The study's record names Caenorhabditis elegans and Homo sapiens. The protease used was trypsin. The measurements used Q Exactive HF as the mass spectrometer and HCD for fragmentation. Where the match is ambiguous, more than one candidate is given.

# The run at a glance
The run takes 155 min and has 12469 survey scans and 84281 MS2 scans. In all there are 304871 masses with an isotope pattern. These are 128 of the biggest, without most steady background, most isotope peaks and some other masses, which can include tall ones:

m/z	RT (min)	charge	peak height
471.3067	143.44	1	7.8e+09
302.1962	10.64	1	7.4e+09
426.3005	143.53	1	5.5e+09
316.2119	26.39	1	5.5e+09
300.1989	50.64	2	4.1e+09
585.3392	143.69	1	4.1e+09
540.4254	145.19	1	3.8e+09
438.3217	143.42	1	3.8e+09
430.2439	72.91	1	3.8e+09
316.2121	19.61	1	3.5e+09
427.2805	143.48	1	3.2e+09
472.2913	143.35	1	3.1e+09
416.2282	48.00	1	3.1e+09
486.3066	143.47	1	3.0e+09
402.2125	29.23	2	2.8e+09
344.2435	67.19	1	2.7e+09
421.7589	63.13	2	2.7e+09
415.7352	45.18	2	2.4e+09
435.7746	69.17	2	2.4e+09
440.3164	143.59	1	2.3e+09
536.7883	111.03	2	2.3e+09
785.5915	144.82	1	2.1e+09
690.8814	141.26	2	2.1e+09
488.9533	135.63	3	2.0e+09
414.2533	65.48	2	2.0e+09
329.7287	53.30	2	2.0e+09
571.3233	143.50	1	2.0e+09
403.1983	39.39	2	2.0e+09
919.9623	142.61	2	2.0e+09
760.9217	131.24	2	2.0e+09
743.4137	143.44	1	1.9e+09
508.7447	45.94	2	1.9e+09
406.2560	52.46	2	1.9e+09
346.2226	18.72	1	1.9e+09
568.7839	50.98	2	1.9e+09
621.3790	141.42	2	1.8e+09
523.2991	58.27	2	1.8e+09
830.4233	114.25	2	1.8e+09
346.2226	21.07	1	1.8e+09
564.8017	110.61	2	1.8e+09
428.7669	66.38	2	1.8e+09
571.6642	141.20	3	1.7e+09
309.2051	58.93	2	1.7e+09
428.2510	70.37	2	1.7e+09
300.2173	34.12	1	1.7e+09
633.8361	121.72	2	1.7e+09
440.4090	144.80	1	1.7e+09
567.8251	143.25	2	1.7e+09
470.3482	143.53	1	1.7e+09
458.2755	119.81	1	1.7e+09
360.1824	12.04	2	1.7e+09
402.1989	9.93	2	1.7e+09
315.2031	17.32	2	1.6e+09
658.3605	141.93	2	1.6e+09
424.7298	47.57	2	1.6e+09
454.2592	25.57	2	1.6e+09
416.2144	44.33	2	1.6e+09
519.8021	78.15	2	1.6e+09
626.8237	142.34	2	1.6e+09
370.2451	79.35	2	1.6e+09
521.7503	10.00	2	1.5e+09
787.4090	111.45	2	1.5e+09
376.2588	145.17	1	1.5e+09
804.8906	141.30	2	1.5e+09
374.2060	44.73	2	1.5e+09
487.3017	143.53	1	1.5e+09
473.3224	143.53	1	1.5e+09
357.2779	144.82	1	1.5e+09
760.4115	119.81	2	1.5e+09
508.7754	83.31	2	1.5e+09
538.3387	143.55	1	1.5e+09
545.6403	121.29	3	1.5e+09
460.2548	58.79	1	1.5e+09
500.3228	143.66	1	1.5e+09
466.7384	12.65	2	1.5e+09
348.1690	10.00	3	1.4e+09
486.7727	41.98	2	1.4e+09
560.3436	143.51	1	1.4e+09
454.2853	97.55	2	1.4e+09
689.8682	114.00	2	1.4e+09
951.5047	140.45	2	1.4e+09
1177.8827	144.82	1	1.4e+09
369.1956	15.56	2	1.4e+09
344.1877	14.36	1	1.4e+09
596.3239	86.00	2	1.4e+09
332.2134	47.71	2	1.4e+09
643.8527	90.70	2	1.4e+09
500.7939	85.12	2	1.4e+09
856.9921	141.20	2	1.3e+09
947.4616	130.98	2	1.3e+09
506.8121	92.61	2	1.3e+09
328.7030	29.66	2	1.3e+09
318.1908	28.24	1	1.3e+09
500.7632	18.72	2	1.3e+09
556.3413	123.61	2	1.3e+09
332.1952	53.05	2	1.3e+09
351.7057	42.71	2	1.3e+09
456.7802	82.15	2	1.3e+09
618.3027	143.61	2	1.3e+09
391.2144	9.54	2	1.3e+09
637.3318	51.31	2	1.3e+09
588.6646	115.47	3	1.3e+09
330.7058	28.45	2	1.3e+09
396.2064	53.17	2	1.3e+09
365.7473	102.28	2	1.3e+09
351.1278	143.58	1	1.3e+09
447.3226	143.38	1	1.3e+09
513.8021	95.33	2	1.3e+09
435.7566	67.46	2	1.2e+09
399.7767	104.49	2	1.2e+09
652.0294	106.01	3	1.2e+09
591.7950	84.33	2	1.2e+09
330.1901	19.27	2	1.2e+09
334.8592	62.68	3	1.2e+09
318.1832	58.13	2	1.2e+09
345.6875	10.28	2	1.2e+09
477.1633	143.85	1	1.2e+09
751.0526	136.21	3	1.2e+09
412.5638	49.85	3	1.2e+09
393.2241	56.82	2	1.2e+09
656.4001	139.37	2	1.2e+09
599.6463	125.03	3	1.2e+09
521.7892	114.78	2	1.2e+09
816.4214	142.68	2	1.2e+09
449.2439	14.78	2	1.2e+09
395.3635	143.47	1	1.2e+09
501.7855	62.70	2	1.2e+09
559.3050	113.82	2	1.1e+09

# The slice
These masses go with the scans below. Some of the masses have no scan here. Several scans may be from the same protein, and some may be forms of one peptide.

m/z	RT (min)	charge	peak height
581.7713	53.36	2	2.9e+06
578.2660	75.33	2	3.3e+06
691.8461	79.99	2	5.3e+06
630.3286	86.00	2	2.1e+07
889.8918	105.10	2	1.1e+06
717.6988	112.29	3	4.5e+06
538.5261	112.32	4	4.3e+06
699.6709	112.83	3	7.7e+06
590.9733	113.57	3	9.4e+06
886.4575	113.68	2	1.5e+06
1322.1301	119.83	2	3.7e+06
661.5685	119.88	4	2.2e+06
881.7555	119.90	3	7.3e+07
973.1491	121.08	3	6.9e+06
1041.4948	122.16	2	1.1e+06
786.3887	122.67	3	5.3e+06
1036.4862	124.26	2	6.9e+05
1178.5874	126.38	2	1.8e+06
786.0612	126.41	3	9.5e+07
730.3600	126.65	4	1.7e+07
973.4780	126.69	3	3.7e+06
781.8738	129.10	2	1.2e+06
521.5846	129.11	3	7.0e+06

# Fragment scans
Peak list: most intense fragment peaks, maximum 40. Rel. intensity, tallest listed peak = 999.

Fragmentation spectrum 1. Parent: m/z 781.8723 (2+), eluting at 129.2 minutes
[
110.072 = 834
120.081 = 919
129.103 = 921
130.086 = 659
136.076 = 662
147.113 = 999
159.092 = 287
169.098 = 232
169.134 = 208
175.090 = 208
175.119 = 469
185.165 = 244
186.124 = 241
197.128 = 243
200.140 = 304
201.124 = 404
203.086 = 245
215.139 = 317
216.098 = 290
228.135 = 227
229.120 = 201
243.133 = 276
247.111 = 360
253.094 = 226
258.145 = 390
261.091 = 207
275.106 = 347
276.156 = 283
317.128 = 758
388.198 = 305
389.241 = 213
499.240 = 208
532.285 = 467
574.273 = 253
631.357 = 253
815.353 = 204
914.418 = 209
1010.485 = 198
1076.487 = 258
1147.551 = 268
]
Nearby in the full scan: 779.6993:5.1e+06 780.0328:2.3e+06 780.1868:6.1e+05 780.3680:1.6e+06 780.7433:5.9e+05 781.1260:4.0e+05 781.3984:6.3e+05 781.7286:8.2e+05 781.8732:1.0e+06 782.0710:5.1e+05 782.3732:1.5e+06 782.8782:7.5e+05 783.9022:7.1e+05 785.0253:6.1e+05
Candidate sequences:
1. MANVHDFVMELEK [firm]
Peak labels: imm(H) 110.07; imm(F) 120.08; y1-H2O+ 129.10; y1-NH3+ 130.09; y1+ 147.11; a2+ 175.09; b2+ 203.09; EL-CO internal 215.14; EL internal 243.13; HD internal 253.09; y2-H2O+ 258.15; ME internal 261.09; y2+ 276.16; b3+ 317.13; y3+ 389.24; y9++ 574.27; b7+ 815.35; b8+ 914.42; y8+ 1010.49; y9+ 1147.55

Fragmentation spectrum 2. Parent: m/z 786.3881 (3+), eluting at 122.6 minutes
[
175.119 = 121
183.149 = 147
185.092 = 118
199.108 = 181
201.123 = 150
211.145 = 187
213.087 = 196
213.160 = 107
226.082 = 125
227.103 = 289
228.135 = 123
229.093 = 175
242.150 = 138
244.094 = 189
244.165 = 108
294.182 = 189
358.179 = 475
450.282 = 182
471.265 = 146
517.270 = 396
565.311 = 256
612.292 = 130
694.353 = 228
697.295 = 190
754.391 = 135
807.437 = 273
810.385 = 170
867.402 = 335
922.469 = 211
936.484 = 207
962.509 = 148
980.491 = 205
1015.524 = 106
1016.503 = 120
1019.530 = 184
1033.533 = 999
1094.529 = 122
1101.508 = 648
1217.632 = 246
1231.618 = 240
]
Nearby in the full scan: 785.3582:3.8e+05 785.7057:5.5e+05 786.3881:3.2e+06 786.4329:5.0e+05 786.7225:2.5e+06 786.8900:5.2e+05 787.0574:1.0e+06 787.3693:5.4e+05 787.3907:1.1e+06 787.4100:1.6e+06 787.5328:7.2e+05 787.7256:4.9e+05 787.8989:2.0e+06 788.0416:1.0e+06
Candidate sequences:
1. IPDPC[+57.0215]NIGLNETPEIENR[+0.9840]FK [firm]
Peak labels: a2+ 183.15; PD-CO internal 185.09; TP internal 199.11; b2+ 211.15; PD internal 213.09; NE-H2O internal 226.08; PE internal 227.10; NI internal 228.14; NE internal 244.09; y2+ 294.18; y8++ 517.27; y4+ 565.31; y5+ 694.35; b6+ 697.30; y6+ 807.44; b7+ 810.39; b8+ 867.40; y7+ 936.48; b9+ 980.49; y8-H2O+ 1015.52; y17++ 1016.50; y8+ 1033.53; b10+ 1094.53

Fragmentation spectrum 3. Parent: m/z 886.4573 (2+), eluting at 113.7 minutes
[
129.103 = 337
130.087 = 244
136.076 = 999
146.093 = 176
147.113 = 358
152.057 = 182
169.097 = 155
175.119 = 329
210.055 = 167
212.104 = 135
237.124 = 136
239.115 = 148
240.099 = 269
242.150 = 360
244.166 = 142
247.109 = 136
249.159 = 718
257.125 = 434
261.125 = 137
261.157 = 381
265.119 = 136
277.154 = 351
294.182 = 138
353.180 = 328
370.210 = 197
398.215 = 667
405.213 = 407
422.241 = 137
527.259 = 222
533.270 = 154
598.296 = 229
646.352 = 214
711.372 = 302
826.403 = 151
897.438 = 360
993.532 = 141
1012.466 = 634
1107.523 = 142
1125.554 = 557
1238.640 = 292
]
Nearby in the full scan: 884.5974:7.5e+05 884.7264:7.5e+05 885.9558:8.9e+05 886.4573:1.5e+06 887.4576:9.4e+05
Candidate sequences:
1. YLQQLIDADLAEHGGK with an M+1 precursor [firm]
Peak labels: y1-H2O+ 129.10; y1-NH3+ 130.09; imm(Y) 136.08; y1+ 147.11; LQ internal 242.15; a2+ 249.16; QQ internal 257.13; y3+ 261.16; b2+ 277.15; LQQ internal 370.21; y4+ 398.22; b3+ 405.21; y5+ 527.26; b4+ 533.27; y6+ 598.30; b5+ 646.35; y7+ 711.37; y8+ 826.40; y9+ 897.44; y10+ 1012.47; y11-H2O+ 1107.52; y11+ 1125.55; y12+ 1238.64

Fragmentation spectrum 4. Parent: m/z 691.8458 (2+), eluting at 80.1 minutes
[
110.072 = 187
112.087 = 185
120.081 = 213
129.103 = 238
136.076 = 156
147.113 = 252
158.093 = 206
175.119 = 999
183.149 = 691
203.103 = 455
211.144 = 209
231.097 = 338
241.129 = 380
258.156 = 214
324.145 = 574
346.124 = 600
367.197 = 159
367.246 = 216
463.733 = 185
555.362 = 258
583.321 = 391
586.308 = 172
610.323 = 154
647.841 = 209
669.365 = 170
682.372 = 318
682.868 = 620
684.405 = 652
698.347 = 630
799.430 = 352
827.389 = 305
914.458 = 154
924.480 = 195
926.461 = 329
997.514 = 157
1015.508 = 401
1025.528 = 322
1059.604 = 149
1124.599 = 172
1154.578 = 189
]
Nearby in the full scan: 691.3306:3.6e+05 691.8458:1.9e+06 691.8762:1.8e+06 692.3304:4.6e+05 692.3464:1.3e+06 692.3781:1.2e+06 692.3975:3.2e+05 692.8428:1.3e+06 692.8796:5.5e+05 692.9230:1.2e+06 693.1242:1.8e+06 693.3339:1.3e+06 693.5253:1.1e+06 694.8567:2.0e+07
Candidate sequences:
1. TEDLSGAVATAYGK [good]
Peak labels: y1-H2O+ 129.10; imm(Y) 136.08; y1+ 147.11; a2+ 203.10; b2+ 231.10; b3+ 346.12; y3+ 367.20; y6+ 610.32; y10+ 924.48

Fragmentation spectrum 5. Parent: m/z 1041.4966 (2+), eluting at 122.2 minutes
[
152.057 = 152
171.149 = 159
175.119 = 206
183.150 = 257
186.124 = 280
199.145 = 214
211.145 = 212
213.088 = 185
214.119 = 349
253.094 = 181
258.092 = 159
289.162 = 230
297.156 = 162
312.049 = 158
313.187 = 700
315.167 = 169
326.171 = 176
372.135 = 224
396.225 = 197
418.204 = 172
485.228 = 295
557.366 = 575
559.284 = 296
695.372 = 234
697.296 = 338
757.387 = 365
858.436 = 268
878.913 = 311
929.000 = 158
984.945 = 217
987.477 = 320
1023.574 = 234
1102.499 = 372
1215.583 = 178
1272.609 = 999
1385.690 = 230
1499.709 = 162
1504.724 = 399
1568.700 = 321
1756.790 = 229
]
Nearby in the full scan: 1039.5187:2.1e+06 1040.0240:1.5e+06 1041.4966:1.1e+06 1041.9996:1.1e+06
Against scan 2, the neutral mass is about 275.16 Da lighter. The peaks in common include that scan's b2+ and b6+. Moved by the same mass, divided by the ion's charge: scan 2's y17++ to 878.91 (y15++ here).
Candidate sequences:
1. IPDPC[+57.0215]NIGLN[+0.9840]ETPEIENR [firm]
Peak labels: y1+ 175.12; a2+ 183.15; b2+ 211.15; PD internal 213.09; PC[+57.0215] internal 258.09; y2+ 289.16; b3+ 326.17; PC[+57.0215]N internal 372.14; y3+ 418.20; b6+ 697.30; y6+ 757.39; y7+ 858.44; y15++ 878.91; y17++ 984.95; y8+ 987.48; y9+ 1102.50; y10+ 1215.58; y11+ 1272.61; y12+ 1385.69

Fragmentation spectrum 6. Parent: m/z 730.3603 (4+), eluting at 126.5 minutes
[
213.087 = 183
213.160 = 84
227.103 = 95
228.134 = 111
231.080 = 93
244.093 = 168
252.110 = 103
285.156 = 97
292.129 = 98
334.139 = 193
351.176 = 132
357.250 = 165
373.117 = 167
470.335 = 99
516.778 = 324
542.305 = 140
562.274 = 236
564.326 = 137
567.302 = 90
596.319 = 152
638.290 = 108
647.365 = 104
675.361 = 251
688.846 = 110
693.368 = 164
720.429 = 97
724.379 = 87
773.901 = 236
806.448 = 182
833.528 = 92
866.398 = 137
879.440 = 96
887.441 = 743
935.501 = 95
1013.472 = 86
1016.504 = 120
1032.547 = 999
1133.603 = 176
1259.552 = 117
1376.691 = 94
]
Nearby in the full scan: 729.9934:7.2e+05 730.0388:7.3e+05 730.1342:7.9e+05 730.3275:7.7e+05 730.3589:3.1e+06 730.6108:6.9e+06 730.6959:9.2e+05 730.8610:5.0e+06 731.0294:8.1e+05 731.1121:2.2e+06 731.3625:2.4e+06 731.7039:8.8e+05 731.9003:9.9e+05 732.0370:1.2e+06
Candidate sequences:
1. YQNRIPDPC[+57.0215]N[+0.9840]IGLNETPEIENRFK [good]
Peak labels: PD internal 213.09; PE internal 227.10; LN internal 228.13; NE internal 244.09; GLN internal 285.16; b2+ 292.13; DPC[+57.0215] internal 373.12; y8++ 516.78; b4+ 562.27; y4+ 564.33; y9++ 567.30; a5+ 647.37; b5+ 675.36; y11++ 688.85; y5+ 693.37; y13++ 773.90; y6+ 806.45; y15-NH3++ 879.44; b7+ 887.44; y7+ 935.50; y17++ 1016.50; y8+ 1032.55; y9+ 1133.60; b10+ 1259.55; y11+ 1376.69

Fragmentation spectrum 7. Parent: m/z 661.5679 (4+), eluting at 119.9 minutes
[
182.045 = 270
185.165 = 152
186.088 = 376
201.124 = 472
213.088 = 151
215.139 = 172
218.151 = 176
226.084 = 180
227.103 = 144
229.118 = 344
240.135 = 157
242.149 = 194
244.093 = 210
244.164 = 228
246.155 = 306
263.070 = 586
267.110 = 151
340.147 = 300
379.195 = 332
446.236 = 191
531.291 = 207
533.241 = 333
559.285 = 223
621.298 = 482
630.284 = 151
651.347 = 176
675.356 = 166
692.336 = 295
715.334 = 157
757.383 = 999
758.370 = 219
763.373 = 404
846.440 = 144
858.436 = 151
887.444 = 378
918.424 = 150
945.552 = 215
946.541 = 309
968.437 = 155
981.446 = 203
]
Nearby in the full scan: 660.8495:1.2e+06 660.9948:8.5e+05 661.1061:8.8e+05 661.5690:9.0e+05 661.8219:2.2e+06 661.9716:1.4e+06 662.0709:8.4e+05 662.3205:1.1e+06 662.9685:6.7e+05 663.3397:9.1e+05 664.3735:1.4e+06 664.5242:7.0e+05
Compared with scan 6, this peptide measures about 275.17 Da lighter. Recurring here: that scan's b5+ and b7+. Moved by the same mass, divided by the ion's charge: scan 6's y6+ to 531.29 (y4+ here), y8+ to 757.38 (y6+ here), y8++ to 379.20 (y6++ here), y9+ to 858.44 (y7+ here).
Candidate sequences:
1. YQNRIPDPC[+57.0215]N[+0.9840]IGLNETPEIENR [good]
Peak labels: y6++ 379.20; y4+ 531.29; b10++ 630.28; b5+ 675.36; b12++ 715.33; y6+ 757.38; b13-NH3++ 763.37; y7+ 858.44; b7+ 887.44

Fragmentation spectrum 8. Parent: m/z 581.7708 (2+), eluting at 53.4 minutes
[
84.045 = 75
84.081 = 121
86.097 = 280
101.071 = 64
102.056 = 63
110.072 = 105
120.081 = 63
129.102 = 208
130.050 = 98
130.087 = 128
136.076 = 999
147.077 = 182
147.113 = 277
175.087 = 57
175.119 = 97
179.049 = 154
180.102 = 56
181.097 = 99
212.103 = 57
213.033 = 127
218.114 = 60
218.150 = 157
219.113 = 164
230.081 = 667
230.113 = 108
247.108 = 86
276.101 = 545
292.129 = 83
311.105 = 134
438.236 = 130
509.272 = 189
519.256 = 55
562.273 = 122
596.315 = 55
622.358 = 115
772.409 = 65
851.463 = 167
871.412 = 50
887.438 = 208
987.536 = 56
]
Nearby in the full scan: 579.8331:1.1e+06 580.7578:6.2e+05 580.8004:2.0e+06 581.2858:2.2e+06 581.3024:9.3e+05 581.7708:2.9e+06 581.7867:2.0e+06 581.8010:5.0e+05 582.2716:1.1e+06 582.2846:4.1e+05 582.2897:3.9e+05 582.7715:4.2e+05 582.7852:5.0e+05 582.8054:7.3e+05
Against scan 6, the neutral mass is about 1755.89 Da lighter. Shared peaks include that scan's b2+, b4+ and b7+.
Candidate sequences:
1. YQNRIPDPC[+57.0215] [firm]
Peak labels: imm(Q-NH3) 84.05; imm(L/I) 86.10; imm(Q) 101.07; imm(Y) 136.08; y1+ 179.05; y2+ 276.10; b2+ 292.13; b4+ 562.27; b6+ 772.41; y7+ 871.41; b7+ 887.44

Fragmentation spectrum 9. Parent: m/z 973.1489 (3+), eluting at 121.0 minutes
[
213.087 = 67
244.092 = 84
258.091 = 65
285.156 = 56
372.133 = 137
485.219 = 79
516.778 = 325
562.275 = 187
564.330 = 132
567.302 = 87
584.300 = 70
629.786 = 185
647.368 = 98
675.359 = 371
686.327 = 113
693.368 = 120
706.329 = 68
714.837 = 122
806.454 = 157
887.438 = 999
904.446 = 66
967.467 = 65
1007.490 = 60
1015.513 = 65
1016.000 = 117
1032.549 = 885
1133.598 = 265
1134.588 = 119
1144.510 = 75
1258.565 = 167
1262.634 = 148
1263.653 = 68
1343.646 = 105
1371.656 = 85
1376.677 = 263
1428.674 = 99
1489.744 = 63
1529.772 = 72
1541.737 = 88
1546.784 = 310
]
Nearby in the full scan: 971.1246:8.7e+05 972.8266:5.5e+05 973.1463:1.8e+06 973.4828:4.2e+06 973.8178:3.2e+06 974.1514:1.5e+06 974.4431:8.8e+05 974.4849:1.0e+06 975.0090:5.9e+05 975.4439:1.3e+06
Relative to scan 6, this peptide measures about 0.99 Da lighter. The peaks in common include scan 6's y4+, y5+, y6+, y8+, y8++, y9+, y9++ and y11+. Moved by the same mass, divided by the ion's charge: that scan's b10+ to 1258.57, y17++ to 1016.00.
Candidate sequences:
1. YQNRIPDPC[+57.0215]NIGLNETPEIENRFK [firm]
Peak labels: PD internal 213.09; NE internal 244.09; PC[+57.0215] internal 258.09; NIG internal 285.16; PC[+57.0215]N internal 372.13; PC[+57.0215]NI internal 485.22; y8++ 516.78; b4+ 562.28; y4+ 564.33; y9++ 567.30; b10++ 629.79; b5+ 675.36; b11++ 686.33; y5+ 693.37; b12-NH3++ 706.33; b12++ 714.84; y6+ 806.45; b7+ 887.44; y16++ 967.47; y17-NH3++ 1007.49; y8-NH3+ 1015.51; y17++ 1016.00; y8+ 1032.55; y9+ 1133.60; b9+ 1144.51; b10+ 1258.57; y10+ 1262.63; a11+ 1343.65; b11+ 1371.66; y11+ 1376.68; b12+ 1428.67; y12+ 1489.74; y13-NH3+ 1529.77; b13+ 1541.74; y13+ 1546.78

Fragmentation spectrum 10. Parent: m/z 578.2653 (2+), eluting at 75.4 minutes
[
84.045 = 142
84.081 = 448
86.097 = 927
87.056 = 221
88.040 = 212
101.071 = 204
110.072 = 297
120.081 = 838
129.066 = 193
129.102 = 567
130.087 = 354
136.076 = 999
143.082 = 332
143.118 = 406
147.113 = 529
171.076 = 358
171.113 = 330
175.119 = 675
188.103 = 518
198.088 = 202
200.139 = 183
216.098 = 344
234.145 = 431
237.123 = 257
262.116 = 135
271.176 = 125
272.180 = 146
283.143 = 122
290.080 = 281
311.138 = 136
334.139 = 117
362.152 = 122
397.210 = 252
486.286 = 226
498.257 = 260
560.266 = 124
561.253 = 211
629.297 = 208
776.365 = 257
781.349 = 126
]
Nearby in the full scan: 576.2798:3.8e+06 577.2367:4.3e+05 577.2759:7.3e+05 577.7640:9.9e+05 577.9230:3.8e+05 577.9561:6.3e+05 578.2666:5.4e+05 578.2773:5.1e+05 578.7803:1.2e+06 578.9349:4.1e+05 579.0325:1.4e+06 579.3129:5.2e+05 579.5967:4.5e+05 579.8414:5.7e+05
Candidate sequences:
1. NTYFMTYSK with an M+1 precursor [firm]
Peak labels: imm(K-NH3) 84.08; a1+ 87.06; imm(F) 120.08; y1-H2O+ 129.10; y1-NH3+ 130.09; imm(Y) 136.08; y1+ 147.11; a2+ 188.10; b2-H2O+ 198.09; b2+ 216.10; y2+ 234.15; YF-CO internal 283.14; YF internal 311.14; y3+ 397.21; y4+ 498.26; y5+ 629.30; y6+ 776.37

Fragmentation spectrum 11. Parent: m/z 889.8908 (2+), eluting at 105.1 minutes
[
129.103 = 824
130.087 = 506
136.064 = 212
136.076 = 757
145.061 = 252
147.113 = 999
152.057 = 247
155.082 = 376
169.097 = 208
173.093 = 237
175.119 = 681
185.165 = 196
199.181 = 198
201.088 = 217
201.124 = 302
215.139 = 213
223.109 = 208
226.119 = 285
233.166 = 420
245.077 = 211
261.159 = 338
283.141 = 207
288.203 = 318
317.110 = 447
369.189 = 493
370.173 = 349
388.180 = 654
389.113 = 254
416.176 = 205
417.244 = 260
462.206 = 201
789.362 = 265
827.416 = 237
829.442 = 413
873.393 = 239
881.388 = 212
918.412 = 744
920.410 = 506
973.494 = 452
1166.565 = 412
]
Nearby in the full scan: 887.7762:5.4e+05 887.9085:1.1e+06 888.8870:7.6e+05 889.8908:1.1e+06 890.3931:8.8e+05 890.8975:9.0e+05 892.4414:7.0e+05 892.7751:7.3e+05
Candidate sequences: unidentified

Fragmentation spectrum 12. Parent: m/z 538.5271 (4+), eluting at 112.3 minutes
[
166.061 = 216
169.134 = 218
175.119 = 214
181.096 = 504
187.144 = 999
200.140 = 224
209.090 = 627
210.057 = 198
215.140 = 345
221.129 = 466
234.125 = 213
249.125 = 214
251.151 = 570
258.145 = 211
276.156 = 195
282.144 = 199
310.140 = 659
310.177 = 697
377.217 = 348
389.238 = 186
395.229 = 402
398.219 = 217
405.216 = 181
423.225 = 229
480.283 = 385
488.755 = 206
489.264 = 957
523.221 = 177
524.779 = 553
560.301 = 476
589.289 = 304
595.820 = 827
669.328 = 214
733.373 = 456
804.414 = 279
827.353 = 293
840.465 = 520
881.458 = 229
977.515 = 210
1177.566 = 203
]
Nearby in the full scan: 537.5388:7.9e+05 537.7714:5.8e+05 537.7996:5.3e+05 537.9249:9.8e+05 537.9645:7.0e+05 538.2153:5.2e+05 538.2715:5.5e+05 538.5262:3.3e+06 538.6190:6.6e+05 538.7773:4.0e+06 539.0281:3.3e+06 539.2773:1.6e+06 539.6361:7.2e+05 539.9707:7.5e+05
Candidate sequences:
1. IHFKPYFDEVAASEQLEK [good]
Peak labels: b2+ 251.15; y2-H2O+ 258.15; y2+ 276.16; y3+ 389.24; b3+ 398.22; b9++ 589.29; y6+ 733.37; y7+ 804.41; b9+ 1177.57

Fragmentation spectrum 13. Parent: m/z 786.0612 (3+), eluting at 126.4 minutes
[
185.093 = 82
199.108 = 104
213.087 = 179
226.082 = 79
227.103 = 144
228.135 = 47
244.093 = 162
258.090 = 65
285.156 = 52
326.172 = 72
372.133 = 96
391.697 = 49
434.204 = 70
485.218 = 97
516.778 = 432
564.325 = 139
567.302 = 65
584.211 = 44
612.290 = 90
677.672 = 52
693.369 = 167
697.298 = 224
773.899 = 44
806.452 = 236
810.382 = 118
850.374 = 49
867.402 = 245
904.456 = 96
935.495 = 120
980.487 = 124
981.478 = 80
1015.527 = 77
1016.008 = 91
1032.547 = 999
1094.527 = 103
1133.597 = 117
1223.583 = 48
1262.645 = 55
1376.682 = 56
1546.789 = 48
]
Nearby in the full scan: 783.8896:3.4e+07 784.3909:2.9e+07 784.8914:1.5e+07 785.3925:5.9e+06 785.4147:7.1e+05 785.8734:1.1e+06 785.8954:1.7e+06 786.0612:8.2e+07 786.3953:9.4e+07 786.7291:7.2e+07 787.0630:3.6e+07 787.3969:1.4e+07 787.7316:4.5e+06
Compared with scan 2, this peptide measures about 0.98 Da lighter. The peaks in common include that scan's b6+, b7+, b8+, b9+ and b10+. Moved by the same mass: that scan's y4+ to 564.33, y5+ to 693.37, y6+ to 806.45, y7+ to 935.50, y8+ to 1032.55.
Candidate sequences:
1. IPDPC[+57.0215]NIGLNETPEIENRFK [good]
Peak labels: PD-CO internal 185.09; TP internal 199.11; PD internal 213.09; NE-H2O internal 226.08; PE internal 227.10; NI internal 228.14; NE internal 244.09; PC[+57.0215] internal 258.09; NIG internal 285.16; b3+ 326.17; PC[+57.0215]N internal 372.13; PC[+57.0215]NI internal 485.22; y8++ 516.78; y4+ 564.33; y9++ 567.30; PDPC[+57.0215]N internal 584.21; y17+++ 677.67; y5+ 693.37; b6+ 697.30; y13++ 773.90; y6+ 806.45; b7+ 810.38; b8-NH3+ 850.37; b8+ 867.40; y7+ 935.50; b9+ 980.49; y8-NH3+ 1015.53; y17++ 1016.01; y8+ 1032.55; b10+ 1094.53; y9+ 1133.60; b11+ 1223.58; y10+ 1262.65; y11+ 1376.68; y13+ 1546.79

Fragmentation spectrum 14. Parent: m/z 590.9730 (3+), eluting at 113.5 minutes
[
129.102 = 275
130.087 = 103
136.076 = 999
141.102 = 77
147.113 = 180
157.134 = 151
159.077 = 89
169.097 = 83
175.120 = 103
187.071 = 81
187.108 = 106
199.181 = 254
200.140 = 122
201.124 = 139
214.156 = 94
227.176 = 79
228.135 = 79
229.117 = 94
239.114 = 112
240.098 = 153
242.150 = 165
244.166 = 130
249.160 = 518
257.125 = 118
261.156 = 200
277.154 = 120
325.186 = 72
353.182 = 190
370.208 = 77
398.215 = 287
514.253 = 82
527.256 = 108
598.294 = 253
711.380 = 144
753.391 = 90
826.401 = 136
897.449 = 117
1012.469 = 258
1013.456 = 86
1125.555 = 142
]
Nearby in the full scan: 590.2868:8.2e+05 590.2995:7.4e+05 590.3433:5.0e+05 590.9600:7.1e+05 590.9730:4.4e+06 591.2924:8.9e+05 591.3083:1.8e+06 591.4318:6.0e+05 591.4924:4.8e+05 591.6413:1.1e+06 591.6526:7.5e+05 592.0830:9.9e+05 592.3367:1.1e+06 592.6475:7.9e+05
Candidate sequences:
1. YLQQLIDADLAEHGGK [firm]
Peak labels: y1-H2O+ 129.10; y1-NH3+ 130.09; imm(Y) 136.08; y1+ 147.11; DA-CO internal 159.08; DA internal 187.07; y2-NH3+ 187.11; LI-CO internal 199.18; ID-CO internal 201.12; LQ-CO internal 214.16; LI internal 227.18; ID internal 229.12; LQ internal 242.15; a2+ 249.16; QQ internal 257.13; y3+ 261.16; b2+ 277.15; LQQ internal 370.21; y4+ 398.22; y5+ 527.26; y6+ 598.29; y7+ 711.38; y8+ 826.40; y9+ 897.45; y10+ 1012.47; y11+ 1125.56

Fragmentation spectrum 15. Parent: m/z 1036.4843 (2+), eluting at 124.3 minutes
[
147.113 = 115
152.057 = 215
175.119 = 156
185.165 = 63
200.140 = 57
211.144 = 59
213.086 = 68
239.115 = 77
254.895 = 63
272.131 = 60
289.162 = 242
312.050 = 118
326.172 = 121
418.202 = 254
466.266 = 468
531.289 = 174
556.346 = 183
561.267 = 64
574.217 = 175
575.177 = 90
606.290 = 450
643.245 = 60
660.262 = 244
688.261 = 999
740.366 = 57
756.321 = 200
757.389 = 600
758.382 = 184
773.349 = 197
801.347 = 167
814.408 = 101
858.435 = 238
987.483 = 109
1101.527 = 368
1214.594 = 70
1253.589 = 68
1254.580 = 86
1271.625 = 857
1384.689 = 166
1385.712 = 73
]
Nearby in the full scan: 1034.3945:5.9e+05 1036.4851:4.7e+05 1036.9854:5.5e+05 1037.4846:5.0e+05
Compared with scan 5, this peptide measures about 10.02 Da lighter. The peaks in common include that scan's b2+, b3+, y1+, y2+, y3+, y6+, y7+ and y8+.
Candidate sequences:
1. IPDPC[+47.9847]NIGLNETPEIENR [good]
Peak labels: y1+ 175.12; b2+ 211.14; PD internal 213.09; y2+ 289.16; b3+ 326.17; y3+ 418.20; y4+ 531.29; b5+ 574.22; PDPC[+47.9847]N internal 575.18; a6+ 660.26; b6+ 688.26; y6-NH3+ 740.37; y6+ 757.39; a7+ 773.35; b7+ 801.35; y7+ 858.44; y8+ 987.48; y9+ 1101.53; y10+ 1214.59; y11+ 1271.63

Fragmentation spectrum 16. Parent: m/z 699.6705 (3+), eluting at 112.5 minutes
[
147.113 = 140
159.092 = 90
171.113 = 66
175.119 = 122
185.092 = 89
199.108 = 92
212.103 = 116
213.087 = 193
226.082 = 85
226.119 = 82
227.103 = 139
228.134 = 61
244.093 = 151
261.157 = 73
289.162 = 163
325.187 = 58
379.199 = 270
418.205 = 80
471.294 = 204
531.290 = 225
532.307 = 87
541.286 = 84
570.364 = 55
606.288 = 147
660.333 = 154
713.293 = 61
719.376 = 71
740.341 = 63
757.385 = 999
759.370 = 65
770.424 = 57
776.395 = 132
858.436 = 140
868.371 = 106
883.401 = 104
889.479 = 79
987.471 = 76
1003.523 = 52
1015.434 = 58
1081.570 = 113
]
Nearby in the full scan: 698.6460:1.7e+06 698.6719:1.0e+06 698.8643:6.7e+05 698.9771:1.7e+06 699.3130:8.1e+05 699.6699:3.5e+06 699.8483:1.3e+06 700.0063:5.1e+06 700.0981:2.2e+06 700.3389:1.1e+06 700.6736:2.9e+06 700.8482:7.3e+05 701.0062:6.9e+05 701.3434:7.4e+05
Candidate sequences:
1. IPDP[+15.9949]C[+57.0215]NIGLNETPEIENR [speculative]
2. IP[+15.9949]DPC[+57.0215]NIGLNETPEIENR [speculative]
Peak labels, assuming the first: IG internal 171.11; y1+ 175.12; PD-CO internal 185.09; TP internal 199.11; PD internal 213.09; NE-H2O internal 226.08; PE internal 227.10; NI internal 228.13; NE internal 244.09; y2+ 289.16; y6++ 379.20; y3+ 418.21; y4+ 531.29; y5+ 660.33; b6+ 713.29; y6+ 757.39; y7+ 858.44; b8+ 883.40; y8+ 987.47

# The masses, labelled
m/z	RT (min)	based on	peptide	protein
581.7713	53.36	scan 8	YQNRIPDPC[+57.0215]	atp-5
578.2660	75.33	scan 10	NTYFMTYSK with an M+1 precursor	nex-3
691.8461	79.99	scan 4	TEDLSGAVATAYGK	Glycolipid transfer protein domain-containing protein (Q9BKS2)
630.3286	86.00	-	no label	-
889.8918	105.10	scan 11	no label	-
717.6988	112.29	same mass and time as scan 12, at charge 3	IHFKPYFDEVAASEQLEK	nex-3
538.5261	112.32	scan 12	IHFKPYFDEVAASEQLEK	nex-3
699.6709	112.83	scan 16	IPDP[+15.9949]C[+57.0215]NIGLNETPEIENR (only a guess)	atp-5, if the peptide is right
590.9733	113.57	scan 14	YLQQLIDADLAEHGGK	Glycolipid transfer protein domain-containing protein (Q9BKS2)
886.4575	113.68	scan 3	YLQQLIDADLAEHGGK with an M+1 precursor	Glycolipid transfer protein domain-containing protein (Q9BKS2)
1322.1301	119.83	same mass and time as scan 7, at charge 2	YQNRIPDPC[+57.0215]N[+0.9840]IGLNETPEIENR	atp-5
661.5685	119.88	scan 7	YQNRIPDPC[+57.0215]N[+0.9840]IGLNETPEIENR	atp-5
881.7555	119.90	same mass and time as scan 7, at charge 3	YQNRIPDPC[+57.0215]N[+0.9840]IGLNETPEIENR	atp-5
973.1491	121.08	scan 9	YQNRIPDPC[+57.0215]NIGLNETPEIENRFK	atp-5
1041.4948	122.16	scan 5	IPDPC[+57.0215]NIGLN[+0.9840]ETPEIENR	atp-5
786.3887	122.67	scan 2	IPDPC[+57.0215]NIGLNETPEIENR[+0.9840]FK	atp-5
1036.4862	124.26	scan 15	IPDPC[+47.9847]NIGLNETPEIENR	atp-5
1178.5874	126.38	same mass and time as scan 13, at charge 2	IPDPC[+57.0215]NIGLNETPEIENRFK	atp-5
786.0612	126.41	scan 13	IPDPC[+57.0215]NIGLNETPEIENRFK	atp-5
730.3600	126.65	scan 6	YQNRIPDPC[+57.0215]N[+0.9840]IGLNETPEIENRFK	atp-5
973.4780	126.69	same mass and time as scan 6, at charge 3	YQNRIPDPC[+57.0215]N[+0.9840]IGLNETPEIENRFK	atp-5
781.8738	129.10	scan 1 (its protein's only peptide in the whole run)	MANVHDFVMELEK	haf-2 (rests on one peptide)
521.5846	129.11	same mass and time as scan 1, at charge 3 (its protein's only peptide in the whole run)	MANVHDFVMELEK	haf-2 (rests on one peptide)

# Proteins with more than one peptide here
- Scans 2, 5, 6, 7, 8, 9, 13 and 15: 5 peptides of ATP synthase subunit d, mitochondrial (atp-5, Q17763). These scans cover residues 154-177 of its 191 residues. Scan 16 may belong here too.
- Scans 3, 4 and 14: 2 peptides of Glycolipid transfer protein domain-containing protein (CELE_Y82E9BR.14, Q9BKS2). These scans cover residues 91-106 and 144-157 of its 231 residues.
- Scans 10 and 12: 2 peptides of Annexin (nex-3, Q27473). These scans cover residues 6-23 and 122-130 of its 317 residues.